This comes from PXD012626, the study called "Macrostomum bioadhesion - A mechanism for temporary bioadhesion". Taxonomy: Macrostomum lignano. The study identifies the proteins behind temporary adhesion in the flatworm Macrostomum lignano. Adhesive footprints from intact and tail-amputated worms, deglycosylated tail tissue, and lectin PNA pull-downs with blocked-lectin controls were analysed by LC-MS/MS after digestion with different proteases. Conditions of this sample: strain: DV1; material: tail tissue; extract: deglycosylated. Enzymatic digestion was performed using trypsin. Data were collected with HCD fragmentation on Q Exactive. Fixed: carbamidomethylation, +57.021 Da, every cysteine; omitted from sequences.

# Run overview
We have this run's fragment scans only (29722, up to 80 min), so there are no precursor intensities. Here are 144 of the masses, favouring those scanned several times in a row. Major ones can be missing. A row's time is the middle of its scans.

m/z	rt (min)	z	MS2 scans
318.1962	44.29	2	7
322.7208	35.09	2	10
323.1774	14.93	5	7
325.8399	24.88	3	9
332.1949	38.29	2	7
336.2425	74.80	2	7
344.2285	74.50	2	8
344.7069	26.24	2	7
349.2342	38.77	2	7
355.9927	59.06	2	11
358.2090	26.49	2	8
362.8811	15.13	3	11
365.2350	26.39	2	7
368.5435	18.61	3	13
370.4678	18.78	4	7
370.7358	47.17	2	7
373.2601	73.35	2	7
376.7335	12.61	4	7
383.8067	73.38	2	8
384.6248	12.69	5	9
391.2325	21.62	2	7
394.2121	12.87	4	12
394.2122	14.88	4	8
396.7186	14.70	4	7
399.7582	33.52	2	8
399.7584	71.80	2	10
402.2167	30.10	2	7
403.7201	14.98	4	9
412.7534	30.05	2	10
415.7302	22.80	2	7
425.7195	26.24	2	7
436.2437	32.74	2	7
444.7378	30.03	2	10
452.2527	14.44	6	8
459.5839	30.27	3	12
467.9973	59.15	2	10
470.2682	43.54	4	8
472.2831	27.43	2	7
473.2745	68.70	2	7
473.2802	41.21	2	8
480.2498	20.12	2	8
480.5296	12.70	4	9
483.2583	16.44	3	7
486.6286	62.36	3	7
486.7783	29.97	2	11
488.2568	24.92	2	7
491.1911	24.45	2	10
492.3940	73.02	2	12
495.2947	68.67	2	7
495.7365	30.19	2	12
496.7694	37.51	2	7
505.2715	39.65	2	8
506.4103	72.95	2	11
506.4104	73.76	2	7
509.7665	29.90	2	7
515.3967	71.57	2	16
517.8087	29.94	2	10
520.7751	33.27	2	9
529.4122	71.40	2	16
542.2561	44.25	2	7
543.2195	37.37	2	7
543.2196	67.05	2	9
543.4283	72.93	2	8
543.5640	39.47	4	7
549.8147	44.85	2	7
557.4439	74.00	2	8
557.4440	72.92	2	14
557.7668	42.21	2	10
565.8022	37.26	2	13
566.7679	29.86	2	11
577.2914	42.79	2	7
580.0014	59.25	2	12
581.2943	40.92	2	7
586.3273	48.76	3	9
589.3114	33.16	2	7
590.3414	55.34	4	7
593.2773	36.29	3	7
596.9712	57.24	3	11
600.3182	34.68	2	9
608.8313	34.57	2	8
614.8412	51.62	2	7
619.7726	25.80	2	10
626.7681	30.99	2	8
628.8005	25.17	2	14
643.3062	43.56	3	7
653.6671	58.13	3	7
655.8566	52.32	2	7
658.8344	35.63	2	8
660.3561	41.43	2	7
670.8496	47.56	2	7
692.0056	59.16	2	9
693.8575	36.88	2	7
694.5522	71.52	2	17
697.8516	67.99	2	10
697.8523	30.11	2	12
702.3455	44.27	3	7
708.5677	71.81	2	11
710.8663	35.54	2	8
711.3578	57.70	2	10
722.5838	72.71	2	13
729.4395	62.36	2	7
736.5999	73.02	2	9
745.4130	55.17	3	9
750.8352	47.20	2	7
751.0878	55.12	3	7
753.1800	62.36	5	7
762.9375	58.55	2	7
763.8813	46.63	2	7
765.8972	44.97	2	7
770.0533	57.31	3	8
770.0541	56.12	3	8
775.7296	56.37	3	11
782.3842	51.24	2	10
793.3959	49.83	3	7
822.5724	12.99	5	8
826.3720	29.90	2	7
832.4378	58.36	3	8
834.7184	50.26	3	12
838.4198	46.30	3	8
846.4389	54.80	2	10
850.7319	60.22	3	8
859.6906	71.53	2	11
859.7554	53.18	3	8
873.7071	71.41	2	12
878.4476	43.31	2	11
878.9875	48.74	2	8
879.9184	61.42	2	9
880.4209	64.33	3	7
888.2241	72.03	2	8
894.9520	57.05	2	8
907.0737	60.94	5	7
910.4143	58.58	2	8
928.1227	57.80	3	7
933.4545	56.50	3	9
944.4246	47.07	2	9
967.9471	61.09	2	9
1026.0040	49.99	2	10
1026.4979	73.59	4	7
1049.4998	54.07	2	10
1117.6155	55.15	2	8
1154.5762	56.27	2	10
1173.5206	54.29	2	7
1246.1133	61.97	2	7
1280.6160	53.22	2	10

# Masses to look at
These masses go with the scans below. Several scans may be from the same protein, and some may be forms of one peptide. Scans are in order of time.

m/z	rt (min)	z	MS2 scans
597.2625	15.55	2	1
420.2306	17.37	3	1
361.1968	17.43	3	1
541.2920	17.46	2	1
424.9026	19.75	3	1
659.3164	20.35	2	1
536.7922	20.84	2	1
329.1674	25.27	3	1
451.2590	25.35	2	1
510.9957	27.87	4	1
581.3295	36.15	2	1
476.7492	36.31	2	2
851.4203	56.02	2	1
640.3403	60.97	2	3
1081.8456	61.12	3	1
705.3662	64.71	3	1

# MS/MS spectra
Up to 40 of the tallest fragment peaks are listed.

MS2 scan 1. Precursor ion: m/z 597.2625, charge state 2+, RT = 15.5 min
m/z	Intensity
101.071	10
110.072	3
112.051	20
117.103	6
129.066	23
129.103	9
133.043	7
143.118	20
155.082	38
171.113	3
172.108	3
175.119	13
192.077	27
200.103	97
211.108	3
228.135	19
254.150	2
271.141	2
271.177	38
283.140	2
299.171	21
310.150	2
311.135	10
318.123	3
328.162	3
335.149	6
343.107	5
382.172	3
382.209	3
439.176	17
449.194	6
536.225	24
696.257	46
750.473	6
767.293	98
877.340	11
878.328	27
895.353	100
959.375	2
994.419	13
Fragment ions: 175.119 is y(1)+; 335.149 is y(2)+; 449.194 is y(3)+; 536.225 is y(4)+; 696.257 is y(5)+; 767.293 is y(6)+; 895.353 is y(7)+; 994.419 is y(8)+; 129.066 is b(2)+; 200.103 is b(3)+; 299.171 is b(4)+; 318.123 is y(2)-NH3+; 877.340 is y(7)-H2O+; 878.328 is y(7)-NH3+; 439.176 is y(7)-H2O++; 101.071 is a(2)+; 172.108 is a(3)+; 271.177 is a(4)+; 143.118 is int AV-CO; 171.113 is int AV; 228.135 is int VQ; 133.043 is immonium C(cam)
Rank 1: AGAVQACSNCR, 0.99
Source protein: DnaJ homolog subfamily A member 1 (BOX15_Mlig009083g1, A0A267FJQ0)

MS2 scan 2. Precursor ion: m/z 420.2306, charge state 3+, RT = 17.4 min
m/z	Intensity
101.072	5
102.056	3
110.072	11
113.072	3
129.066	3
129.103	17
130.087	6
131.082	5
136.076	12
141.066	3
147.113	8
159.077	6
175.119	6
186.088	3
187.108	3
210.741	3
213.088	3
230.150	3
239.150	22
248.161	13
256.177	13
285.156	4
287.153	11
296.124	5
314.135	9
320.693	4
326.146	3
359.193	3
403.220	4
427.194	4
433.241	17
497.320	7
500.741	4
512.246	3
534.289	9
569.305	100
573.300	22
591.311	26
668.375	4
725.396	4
Fragment ions: 147.113 is y(1)+; 248.161 is y(2)+; 433.241 is y(4)+; 534.289 is y(5)+; 591.311 is y(6)+; 256.177 is b(2)+; 569.305 is b(5)+; 285.156 is b(5)++; 668.375 is b(6)+; 725.396 is b(7)+; 129.103 is y(1)-H2O+; 130.087 is y(1)-NH3+; 230.150 is y(2)-H2O+; 359.193 is y(3)-NH3+; 573.300 is y(6)-H2O+; 287.153 is y(6)-H2O++; 239.150 is b(2)-NH3+; 131.082 is int GT-CO; 141.066 is int GT-H2O; 159.077 is int GT; 186.088 is int GQ; 296.124 is int PTD-H2O; 314.135 is int PTD; 101.072 is immonium Q
Rank 1: VRPTDVGTGQTK, 0.99
Source protein: Cilia- and flagella-associated protein 52 (BOX15_Mlig016849g1, A0A267FAQ3)

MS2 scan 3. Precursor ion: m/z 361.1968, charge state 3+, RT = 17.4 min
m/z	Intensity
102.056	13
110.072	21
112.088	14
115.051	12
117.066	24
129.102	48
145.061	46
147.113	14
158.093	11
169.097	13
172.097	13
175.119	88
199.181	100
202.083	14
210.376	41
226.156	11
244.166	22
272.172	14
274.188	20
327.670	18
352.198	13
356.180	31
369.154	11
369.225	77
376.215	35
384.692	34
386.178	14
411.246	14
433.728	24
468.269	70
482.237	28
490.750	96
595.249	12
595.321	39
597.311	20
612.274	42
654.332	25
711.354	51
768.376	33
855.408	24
Fragment ions: 175.119 is y(1)+; 274.188 is y(2)+; 411.246 is y(3)+; 468.269 is y(4)+; 597.311 is y(5)+; 654.332 is y(6)+; 327.670 is y(6)++; 711.354 is y(7)+; 356.180 is y(7)++; 768.376 is y(8)+; 384.692 is y(8)++; 855.408 is y(9)+; 158.093 is y(1)-NH3+; 199.181 is a(2)+; 115.051 is int GG; 117.066 is int SG-CO; 145.061 is int SG; 202.083 is int SGG; 102.056 is immonium E; 110.072 is immonium H; 112.088 is immonium R-NH3
Rank 1: IISGGGEGHVR, 0.99
Source protein: Cilia- and flagella-associated protein 52 (BOX15_Mlig016849g1, A0A267FAQ3)

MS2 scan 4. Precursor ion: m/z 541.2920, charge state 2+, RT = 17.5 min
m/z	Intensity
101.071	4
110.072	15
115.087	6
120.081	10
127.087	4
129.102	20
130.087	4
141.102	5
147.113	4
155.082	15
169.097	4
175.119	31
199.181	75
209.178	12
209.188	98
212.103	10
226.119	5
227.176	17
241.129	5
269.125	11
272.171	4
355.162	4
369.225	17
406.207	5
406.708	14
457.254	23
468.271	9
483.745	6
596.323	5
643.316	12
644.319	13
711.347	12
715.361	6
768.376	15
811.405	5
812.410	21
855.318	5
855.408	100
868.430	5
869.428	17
Same neutral mass as scan 3, at another charge and at about the same time. The peaks in common include that scan's y(1)+, y(4)+, y(8)+ and y(9)+.
Fragment ions: 175.119 is y(1)+; 468.271 is y(4)+; 768.376 is y(8)+; 855.408 is y(9)+; 227.176 is b(2)+; 199.181 is a(2)+; 110.072 is immonium H
Rank 1: IISGGGEGHVR, 0.99
Source protein: Cilia- and flagella-associated protein 52 (BOX15_Mlig016849g1, A0A267FAQ3)

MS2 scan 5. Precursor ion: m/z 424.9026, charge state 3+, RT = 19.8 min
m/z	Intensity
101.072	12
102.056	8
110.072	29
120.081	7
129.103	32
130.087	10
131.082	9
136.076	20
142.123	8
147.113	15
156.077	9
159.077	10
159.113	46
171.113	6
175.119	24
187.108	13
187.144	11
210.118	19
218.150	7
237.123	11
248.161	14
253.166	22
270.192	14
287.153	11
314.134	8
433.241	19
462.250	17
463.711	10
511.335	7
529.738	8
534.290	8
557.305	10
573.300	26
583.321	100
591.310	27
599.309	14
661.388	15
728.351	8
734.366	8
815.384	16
Fragment ions: 147.113 is y(1)+; 248.161 is y(2)+; 433.241 is y(4)+; 534.290 is y(5)+; 591.310 is y(6)+; 270.192 is b(2)+; 583.321 is b(5)+; 129.103 is y(1)-H2O+; 130.087 is y(1)-NH3+; 573.300 is y(6)-H2O+; 287.153 is y(6)-H2O++; 253.166 is b(2)-NH3+; 175.119 is b(3)-H2O++; 131.082 is int GT-CO; 159.077 is int GT; 314.134 is int PTD; 101.072 is immonium Q
Rank 1: IRPTDVGTGQTK, 0.99
Source protein: a variant or close relative of Cilia- and flagella-associated protein 52 (BOX15_Mlig016849g1, A0A267FAQ3)

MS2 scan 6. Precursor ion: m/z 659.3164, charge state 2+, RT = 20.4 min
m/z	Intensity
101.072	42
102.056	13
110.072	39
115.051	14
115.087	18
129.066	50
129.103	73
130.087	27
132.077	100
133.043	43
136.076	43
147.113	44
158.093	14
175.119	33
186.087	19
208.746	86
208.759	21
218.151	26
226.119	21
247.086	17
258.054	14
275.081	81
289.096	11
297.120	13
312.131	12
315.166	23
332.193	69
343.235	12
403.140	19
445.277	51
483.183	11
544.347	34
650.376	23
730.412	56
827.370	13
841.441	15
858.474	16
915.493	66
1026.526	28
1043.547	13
Fragment ions: 147.113 is y(1)+; 218.151 is y(2)+; 332.193 is y(3)+; 445.277 is y(4)+; 544.347 is y(5)+; 730.412 is y(7)+; 858.474 is y(8)+; 915.493 is y(9)+; 1043.547 is y(10)+; 275.081 is b(2)+; 403.140 is b(3)+; 129.103 is y(1)-H2O+; 130.087 is y(1)-NH3+; 315.166 is y(3)-NH3+; 841.441 is y(8)-NH3+; 1026.526 is y(10)-NH3+; 258.054 is b(2)-NH3+; 247.086 is a(2)+; 158.093 is int QG-CO; 186.087 is int QG; 289.096 is int CQ; 101.072 is immonium Q; 102.056 is immonium E; 133.043 is immonium C(cam)
Rank 1: NCQGQGEVINAK, 0.99
Source protein: DnaJ homolog subfamily A member 1 (BOX15_Mlig009083g1, A0A267FJQ0)

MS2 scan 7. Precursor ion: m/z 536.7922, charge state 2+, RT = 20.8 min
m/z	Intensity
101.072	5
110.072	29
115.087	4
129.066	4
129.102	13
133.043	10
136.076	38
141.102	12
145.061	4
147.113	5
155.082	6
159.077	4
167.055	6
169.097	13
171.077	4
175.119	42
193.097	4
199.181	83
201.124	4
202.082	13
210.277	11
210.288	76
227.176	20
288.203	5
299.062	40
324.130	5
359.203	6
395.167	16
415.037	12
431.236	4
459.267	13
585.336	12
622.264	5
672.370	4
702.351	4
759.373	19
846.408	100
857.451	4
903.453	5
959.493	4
Fragment ions: 175.119 is y(1)+; 459.267 is y(4)+; 702.351 is y(7)+; 759.373 is y(8)+; 846.408 is y(9)+; 959.493 is y(10)+; 227.176 is b(2)+; 199.181 is a(2)+; 145.061 is int SG; 201.124 is int IS; 202.082 is int SGG; 101.072 is immonium Q
Rank 1: IISGGGEGQVR, 0.99
Source protein: a variant or close relative of Cilia- and flagella-associated protein 52 (BOX15_Mlig016849g1, A0A267FAQ3)

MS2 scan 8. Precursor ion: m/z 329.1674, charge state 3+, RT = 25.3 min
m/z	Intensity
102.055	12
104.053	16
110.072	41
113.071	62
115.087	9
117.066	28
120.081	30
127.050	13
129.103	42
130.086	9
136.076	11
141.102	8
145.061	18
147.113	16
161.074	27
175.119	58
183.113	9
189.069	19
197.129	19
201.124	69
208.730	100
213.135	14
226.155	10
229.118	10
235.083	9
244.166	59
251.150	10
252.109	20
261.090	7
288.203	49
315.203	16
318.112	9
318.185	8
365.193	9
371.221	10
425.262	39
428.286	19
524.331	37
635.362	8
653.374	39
Fragment ions: 175.119 is y(1)+; 288.203 is y(2)+; 425.262 is y(3)+; 213.135 is y(3)++; 524.331 is y(4)+; 653.374 is y(5)+; 145.061 is b(2)+; 635.362 is y(5)-H2O+; 318.185 is y(5)-H2O++; 127.050 is b(2)-H2O+; 117.066 is a(2)+; 318.112 is int GME; 102.055 is immonium E; 104.053 is immonium M; 110.072 is immonium H
Rank 1: GSGMEVHLR, 0.99
Source protein: DnaJ homolog subfamily A member 1 (BOX15_Mlig009083g1, A0A267FJQ0)

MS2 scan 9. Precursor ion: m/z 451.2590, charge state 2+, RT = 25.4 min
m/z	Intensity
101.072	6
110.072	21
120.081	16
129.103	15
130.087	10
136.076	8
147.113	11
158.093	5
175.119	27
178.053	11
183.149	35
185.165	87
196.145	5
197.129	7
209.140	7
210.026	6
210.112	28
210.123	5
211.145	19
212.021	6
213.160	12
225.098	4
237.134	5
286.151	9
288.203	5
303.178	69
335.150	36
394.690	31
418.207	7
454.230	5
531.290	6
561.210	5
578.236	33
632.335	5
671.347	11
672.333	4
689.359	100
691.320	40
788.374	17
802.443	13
Fragment ions: 175.119 is y(1)+; 303.178 is y(2)+; 418.207 is y(3)+; 531.290 is y(4)+; 632.335 is y(5)+; 689.359 is y(6)+; 802.443 is y(7)+; 213.160 is b(2)+; 158.093 is y(1)-NH3+; 286.151 is y(2)-NH3+; 671.347 is y(6)-H2O+; 672.333 is y(6)-NH3+; 185.165 is a(2)+; 101.072 is immonium Q
Rank 1: VIGTLDQR, 0.99
Source protein: DnaJ homolog subfamily A member 1 (BOX15_Mlig009083g1, A0A267FJQ0)

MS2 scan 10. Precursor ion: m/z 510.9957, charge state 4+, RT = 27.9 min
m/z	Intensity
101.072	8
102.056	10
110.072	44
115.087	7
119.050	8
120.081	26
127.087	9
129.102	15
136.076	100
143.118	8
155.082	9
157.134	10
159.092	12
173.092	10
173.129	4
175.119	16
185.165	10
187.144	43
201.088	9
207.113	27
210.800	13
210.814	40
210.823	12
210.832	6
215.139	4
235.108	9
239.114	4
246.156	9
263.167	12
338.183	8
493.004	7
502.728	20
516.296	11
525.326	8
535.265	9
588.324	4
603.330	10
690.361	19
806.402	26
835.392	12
Fragment ions: 175.119 is y(1)+; 516.296 is y(4)+; 603.330 is y(5)+; 690.361 is y(6)+; 535.265 is y(10)++; 235.108 is b(2)+; 207.113 is a(2)+; 338.183 is int VTH; 101.072 is immonium Q; 102.056 is immonium E; 110.072 is immonium H; 136.076 is immonium Y
Rank 1: YAEGDVTHVGQGHSSPIMR, 0.90
Source protein: Cilia- and flagella-associated protein 52 (BOX15_Mlig016849g1, A0A267FAQ3)

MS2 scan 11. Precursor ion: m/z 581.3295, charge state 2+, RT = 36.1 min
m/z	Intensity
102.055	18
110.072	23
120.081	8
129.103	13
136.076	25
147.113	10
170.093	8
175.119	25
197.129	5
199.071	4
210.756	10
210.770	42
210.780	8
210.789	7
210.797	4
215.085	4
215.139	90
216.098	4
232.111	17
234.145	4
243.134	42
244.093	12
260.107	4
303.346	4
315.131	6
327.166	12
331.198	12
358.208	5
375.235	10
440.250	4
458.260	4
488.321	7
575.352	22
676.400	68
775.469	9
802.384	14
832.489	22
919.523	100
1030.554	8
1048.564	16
Fragment ions: 175.119 is y(1)+; 375.235 is y(3)+; 488.321 is y(4)+; 575.352 is y(5)+; 676.400 is y(6)+; 775.469 is y(7)+; 832.489 is y(8)+; 919.523 is y(9)+; 1048.564 is y(10)+; 243.134 is b(2)+; 358.208 is y(3)-NH3+; 1030.554 is y(10)-H2O+; 215.139 is a(2)+; 102.055 is immonium E
Rank 1: LESGVTSISLR, 0.99
Source protein: Cilia- and flagella-associated protein 52 (BOX15_Mlig016849g1, A0A267FAQ3)

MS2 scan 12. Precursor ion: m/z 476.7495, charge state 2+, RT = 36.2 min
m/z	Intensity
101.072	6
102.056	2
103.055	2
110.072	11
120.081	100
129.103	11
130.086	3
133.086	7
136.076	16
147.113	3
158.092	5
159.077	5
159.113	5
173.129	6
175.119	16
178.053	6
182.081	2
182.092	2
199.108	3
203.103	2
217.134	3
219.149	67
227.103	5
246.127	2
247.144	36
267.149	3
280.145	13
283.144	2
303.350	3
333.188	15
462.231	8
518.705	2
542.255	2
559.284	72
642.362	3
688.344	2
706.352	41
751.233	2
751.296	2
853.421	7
Fragment ions: 175.119 is y(1)+; 333.188 is y(3)+; 462.231 is y(4)+; 559.284 is y(5)+; 280.145 is y(5)++; 706.352 is y(6)+; 853.421 is y(7)+; 247.144 is b(2)+; 158.092 is y(1)-NH3+; 542.255 is y(5)-NH3+; 688.344 is y(6)-H2O+; 219.149 is a(2)+; 159.077 is int TG; 199.108 is int PE-CO; 227.103 is int PE; 102.056 is immonium E; 120.081 is immonium F
Rank 1: VFFPETGR, 0.99
Source protein: Cilia- and flagella-associated protein 52 (BOX15_Mlig016849g1, A0A267FAQ3)

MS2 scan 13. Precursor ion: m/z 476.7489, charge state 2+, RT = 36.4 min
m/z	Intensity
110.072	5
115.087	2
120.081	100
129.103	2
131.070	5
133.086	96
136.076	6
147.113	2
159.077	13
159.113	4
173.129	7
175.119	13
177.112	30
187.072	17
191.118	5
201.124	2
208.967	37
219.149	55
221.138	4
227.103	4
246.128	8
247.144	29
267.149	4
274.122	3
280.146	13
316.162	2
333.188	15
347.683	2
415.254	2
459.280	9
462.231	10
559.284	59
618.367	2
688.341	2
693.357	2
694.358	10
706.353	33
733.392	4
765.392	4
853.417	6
The same precursor as scan 12 and at about the same time. Shared peaks include scan 12's b(2)+, y(1)+, y(3)+, y(4)+, y(5)+, y(5)++, y(6)+ and y(7)+.
Fragment ions: 175.119 is y(1)+; 333.188 is y(3)+; 462.231 is y(4)+; 559.284 is y(5)+; 280.146 is y(5)++; 706.353 is y(6)+; 853.417 is y(7)+; 247.144 is b(2)+; 316.162 is y(3)-NH3+; 688.341 is y(6)-H2O+; 219.149 is a(2)+; 159.077 is int TG; 227.103 is int PE; 120.081 is immonium F
Rank 1: VFFPETGR, 0.99
Source protein: Cilia- and flagella-associated protein 52 (BOX15_Mlig016849g1, A0A267FAQ3)

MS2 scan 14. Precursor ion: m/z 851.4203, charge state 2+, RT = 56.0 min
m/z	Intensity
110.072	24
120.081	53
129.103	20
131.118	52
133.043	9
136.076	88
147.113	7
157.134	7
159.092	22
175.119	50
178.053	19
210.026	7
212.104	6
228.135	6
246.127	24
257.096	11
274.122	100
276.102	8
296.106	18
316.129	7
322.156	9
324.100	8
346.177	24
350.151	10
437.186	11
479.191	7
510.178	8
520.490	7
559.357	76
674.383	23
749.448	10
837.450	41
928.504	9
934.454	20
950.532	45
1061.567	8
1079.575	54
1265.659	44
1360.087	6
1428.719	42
Fragment ions: 175.119 is y(1)+; 559.357 is y(5)+; 674.383 is y(6)+; 837.450 is y(7)+; 950.532 is y(8)+; 1079.575 is y(9)+; 1265.659 is y(10)+; 1428.719 is y(11)+; 274.122 is b(2)+; 437.186 is b(3)+; 1061.567 is y(9)-H2O+; 246.127 is a(2)+; 296.106 is int CY-CO; 316.129 is int WE; 322.156 is int YW-CO; 324.100 is int CY; 350.151 is int YW; 479.191 is int YWE; 510.178 is int CYW; 133.043 is immonium C(cam); 136.076 is immonium Y; 159.092 is immonium W
Rank 1: ICYWELYDGTLIR, 0.99
Source protein: Cilia- and flagella-associated protein 52 (BOX15_Mlig016849g1, A0A267FAQ3)

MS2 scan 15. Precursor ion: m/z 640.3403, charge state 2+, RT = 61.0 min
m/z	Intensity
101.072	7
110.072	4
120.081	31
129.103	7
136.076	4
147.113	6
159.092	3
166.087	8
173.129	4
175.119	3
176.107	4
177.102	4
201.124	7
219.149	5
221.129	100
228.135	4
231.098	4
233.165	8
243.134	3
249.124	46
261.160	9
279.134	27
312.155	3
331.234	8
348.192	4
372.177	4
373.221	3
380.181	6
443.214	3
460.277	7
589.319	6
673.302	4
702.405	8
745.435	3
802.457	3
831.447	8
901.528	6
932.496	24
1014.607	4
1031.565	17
Fragment ions: 147.113 is y(1)+; 331.234 is y(3)+; 460.277 is y(4)+; 589.319 is y(5)+; 702.405 is y(6)+; 831.447 is y(7)+; 932.496 is y(8)+; 1031.565 is y(9)+; 249.124 is b(2)+; 348.192 is b(3)+; 129.103 is y(1)-H2O+; 221.129 is a(2)+; 173.129 is int VT-CO; 201.124 is int VT; 231.098 is int TE; 243.134 is int EL; 372.177 is int ELE; 443.214 is int LEEA; 120.081 is immonium F
Rank 1: TFVTELEEALK, 0.90
Source protein: Cilia- and flagella-associated protein 52 (BOX15_Mlig016849g1, A0A267FAQ3)

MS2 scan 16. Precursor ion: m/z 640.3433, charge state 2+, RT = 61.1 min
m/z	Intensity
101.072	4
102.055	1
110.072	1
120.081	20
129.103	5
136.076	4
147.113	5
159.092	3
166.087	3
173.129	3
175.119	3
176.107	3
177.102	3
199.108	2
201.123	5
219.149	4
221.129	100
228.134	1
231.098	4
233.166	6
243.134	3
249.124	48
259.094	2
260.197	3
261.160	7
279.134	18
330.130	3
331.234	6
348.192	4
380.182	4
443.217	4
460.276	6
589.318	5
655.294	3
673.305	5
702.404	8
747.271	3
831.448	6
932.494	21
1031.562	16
Same precursor as scan 15 and at about the same time. Shared peaks include that scan's y(1)+, y(3)+, y(4)+, y(5)+, y(6)+, y(7)+, y(8)+ and y(9)+.
Fragment ions: 147.113 is y(1)+; 260.197 is y(2)+; 331.234 is y(3)+; 460.276 is y(4)+; 589.318 is y(5)+; 702.404 is y(6)+; 831.448 is y(7)+; 932.494 is y(8)+; 1031.562 is y(9)+; 249.124 is b(2)+; 348.192 is b(3)+; 129.103 is y(1)-H2O+; 221.129 is a(2)+; 173.129 is int VT-CO; 201.123 is int VT; 231.098 is int TE; 243.134 is int EL; 259.094 is int EE; 330.130 is int EEA; 443.217 is int LEEA; 102.055 is immonium E; 120.081 is immonium F
Rank 1: TFVTELEEALK, 0.99
Source protein: Cilia- and flagella-associated protein 52 (BOX15_Mlig016849g1, A0A267FAQ3)

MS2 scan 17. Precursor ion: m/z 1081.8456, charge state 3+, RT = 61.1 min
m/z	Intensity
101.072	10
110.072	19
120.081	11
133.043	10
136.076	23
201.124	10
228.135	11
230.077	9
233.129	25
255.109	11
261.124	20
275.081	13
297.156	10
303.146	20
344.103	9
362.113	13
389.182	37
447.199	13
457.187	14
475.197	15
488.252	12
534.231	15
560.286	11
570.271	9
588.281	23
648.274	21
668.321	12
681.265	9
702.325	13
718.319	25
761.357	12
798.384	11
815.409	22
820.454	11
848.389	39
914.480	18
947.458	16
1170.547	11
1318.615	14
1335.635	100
Fragment ions: 718.319 is y(6)+; 475.197 is y(4)-NH3+; 101.072 is immonium Q; 120.081 is immonium F
Rank 1: LLPPGQEVIVPDDAEETVMTEFDPEMDAR, 0.35
Source protein: DnaJ homolog subfamily A member 1 (BOX15_Mlig009083g1, A0A267FJQ0), if the peptide is right

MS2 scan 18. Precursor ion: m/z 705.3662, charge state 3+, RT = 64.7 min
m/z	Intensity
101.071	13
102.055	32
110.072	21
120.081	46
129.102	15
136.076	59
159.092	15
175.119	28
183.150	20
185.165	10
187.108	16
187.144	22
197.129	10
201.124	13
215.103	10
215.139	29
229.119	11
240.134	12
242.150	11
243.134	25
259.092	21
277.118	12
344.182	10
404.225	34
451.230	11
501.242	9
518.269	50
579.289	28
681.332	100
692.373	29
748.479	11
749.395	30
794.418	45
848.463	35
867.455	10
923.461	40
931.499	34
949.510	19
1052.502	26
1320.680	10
Fragment ions: 175.119 is y(1)+; 404.225 is y(4)+; 518.269 is y(5)+; 681.332 is y(6)+; 794.418 is y(7)+; 923.461 is y(8)+; 1052.502 is y(9)+; 215.103 is b(2)+; 451.230 is b(4)+; 579.289 is b(5)+; 692.373 is b(6)+; 749.395 is b(7)+; 848.463 is b(8)+; 949.510 is b(9)+; 1320.680 is b(12)+; 501.242 is y(5)-NH3+; 931.499 is b(9)-H2O+; 187.108 is a(2)+; 187.144 is int TL-CO; 197.129 is int TL-H2O; 201.124 is int VT; 215.139 is int TL; 242.150 is int QL; 243.134 is int LE; 259.092 is int EE; 344.182 is int TLE; 101.071 is immonium Q; 102.055 is immonium E; 110.072 is immonium H; 136.076 is immonium Y
Rank 1: DVVHQLGVTLEELYNGATR, 0.99
Source protein: DnaJ homolog subfamily A member 1 (BOX15_Mlig009083g1, A0A267FJQ0)

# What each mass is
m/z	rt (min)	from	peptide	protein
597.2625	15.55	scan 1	AGAVQACSNCR	DnaJ homolog subfamily A member 1 (A0A267FJQ0)
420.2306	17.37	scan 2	VRPTDVGTGQTK	Cilia- and flagella-associated protein 52 (A0A267FAQ3)
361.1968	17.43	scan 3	IISGGGEGHVR	Cilia- and flagella-associated protein 52 (A0A267FAQ3)
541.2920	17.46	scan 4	IISGGGEGHVR	Cilia- and flagella-associated protein 52 (A0A267FAQ3)
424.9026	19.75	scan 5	IRPTDVGTGQTK	a variant or close relative of Cilia- and flagella-associated protein 52 (A0A267FAQ3)
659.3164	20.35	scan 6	NCQGQGEVINAK	DnaJ homolog subfamily A member 1 (A0A267FJQ0)
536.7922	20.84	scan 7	IISGGGEGQVR	a variant or close relative of Cilia- and flagella-associated protein 52 (A0A267FAQ3)
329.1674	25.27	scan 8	GSGMEVHLR	DnaJ homolog subfamily A member 1 (A0A267FJQ0)
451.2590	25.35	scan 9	VIGTLDQR	DnaJ homolog subfamily A member 1 (A0A267FJQ0)
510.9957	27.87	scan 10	YAEGDVTHVGQGHSSPIMR	Cilia- and flagella-associated protein 52 (A0A267FAQ3)
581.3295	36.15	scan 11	LESGVTSISLR	Cilia- and flagella-associated protein 52 (A0A267FAQ3)
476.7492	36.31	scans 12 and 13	VFFPETGR	Cilia- and flagella-associated protein 52 (A0A267FAQ3)
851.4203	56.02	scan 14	ICYWELYDGTLIR	Cilia- and flagella-associated protein 52 (A0A267FAQ3)
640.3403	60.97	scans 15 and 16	TFVTELEEALK	Cilia- and flagella-associated protein 52 (A0A267FAQ3)
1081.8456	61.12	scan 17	LLPPGQEVIVPDDAEETVMTEFDPEMDAR (only a guess)	DnaJ homolog subfamily A member 1 (A0A267FJQ0), if the peptide is right
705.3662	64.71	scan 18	DVVHQLGVTLEELYNGATR	DnaJ homolog subfamily A member 1 (A0A267FJQ0)

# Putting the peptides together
- Scans 1, 6, 8, 9 and 18: 5 peptides of DnaJ homolog subfamily A member 1 (BOX15_Mlig009083g1, A0A267FJQ0). These scans cover residues 108-126, 146-165, 181-192 and 278-285 of its 419 residues. Scan 17 may belong here too.
- Scans 2, 3, 4, 5, 7, 10, 11, 12, 13, 14, 15 and 16: 9 peptides of Cilia- and flagella-associated protein 52 (BOX15_Mlig016849g1, A0A267FAQ3) or of its close relatives.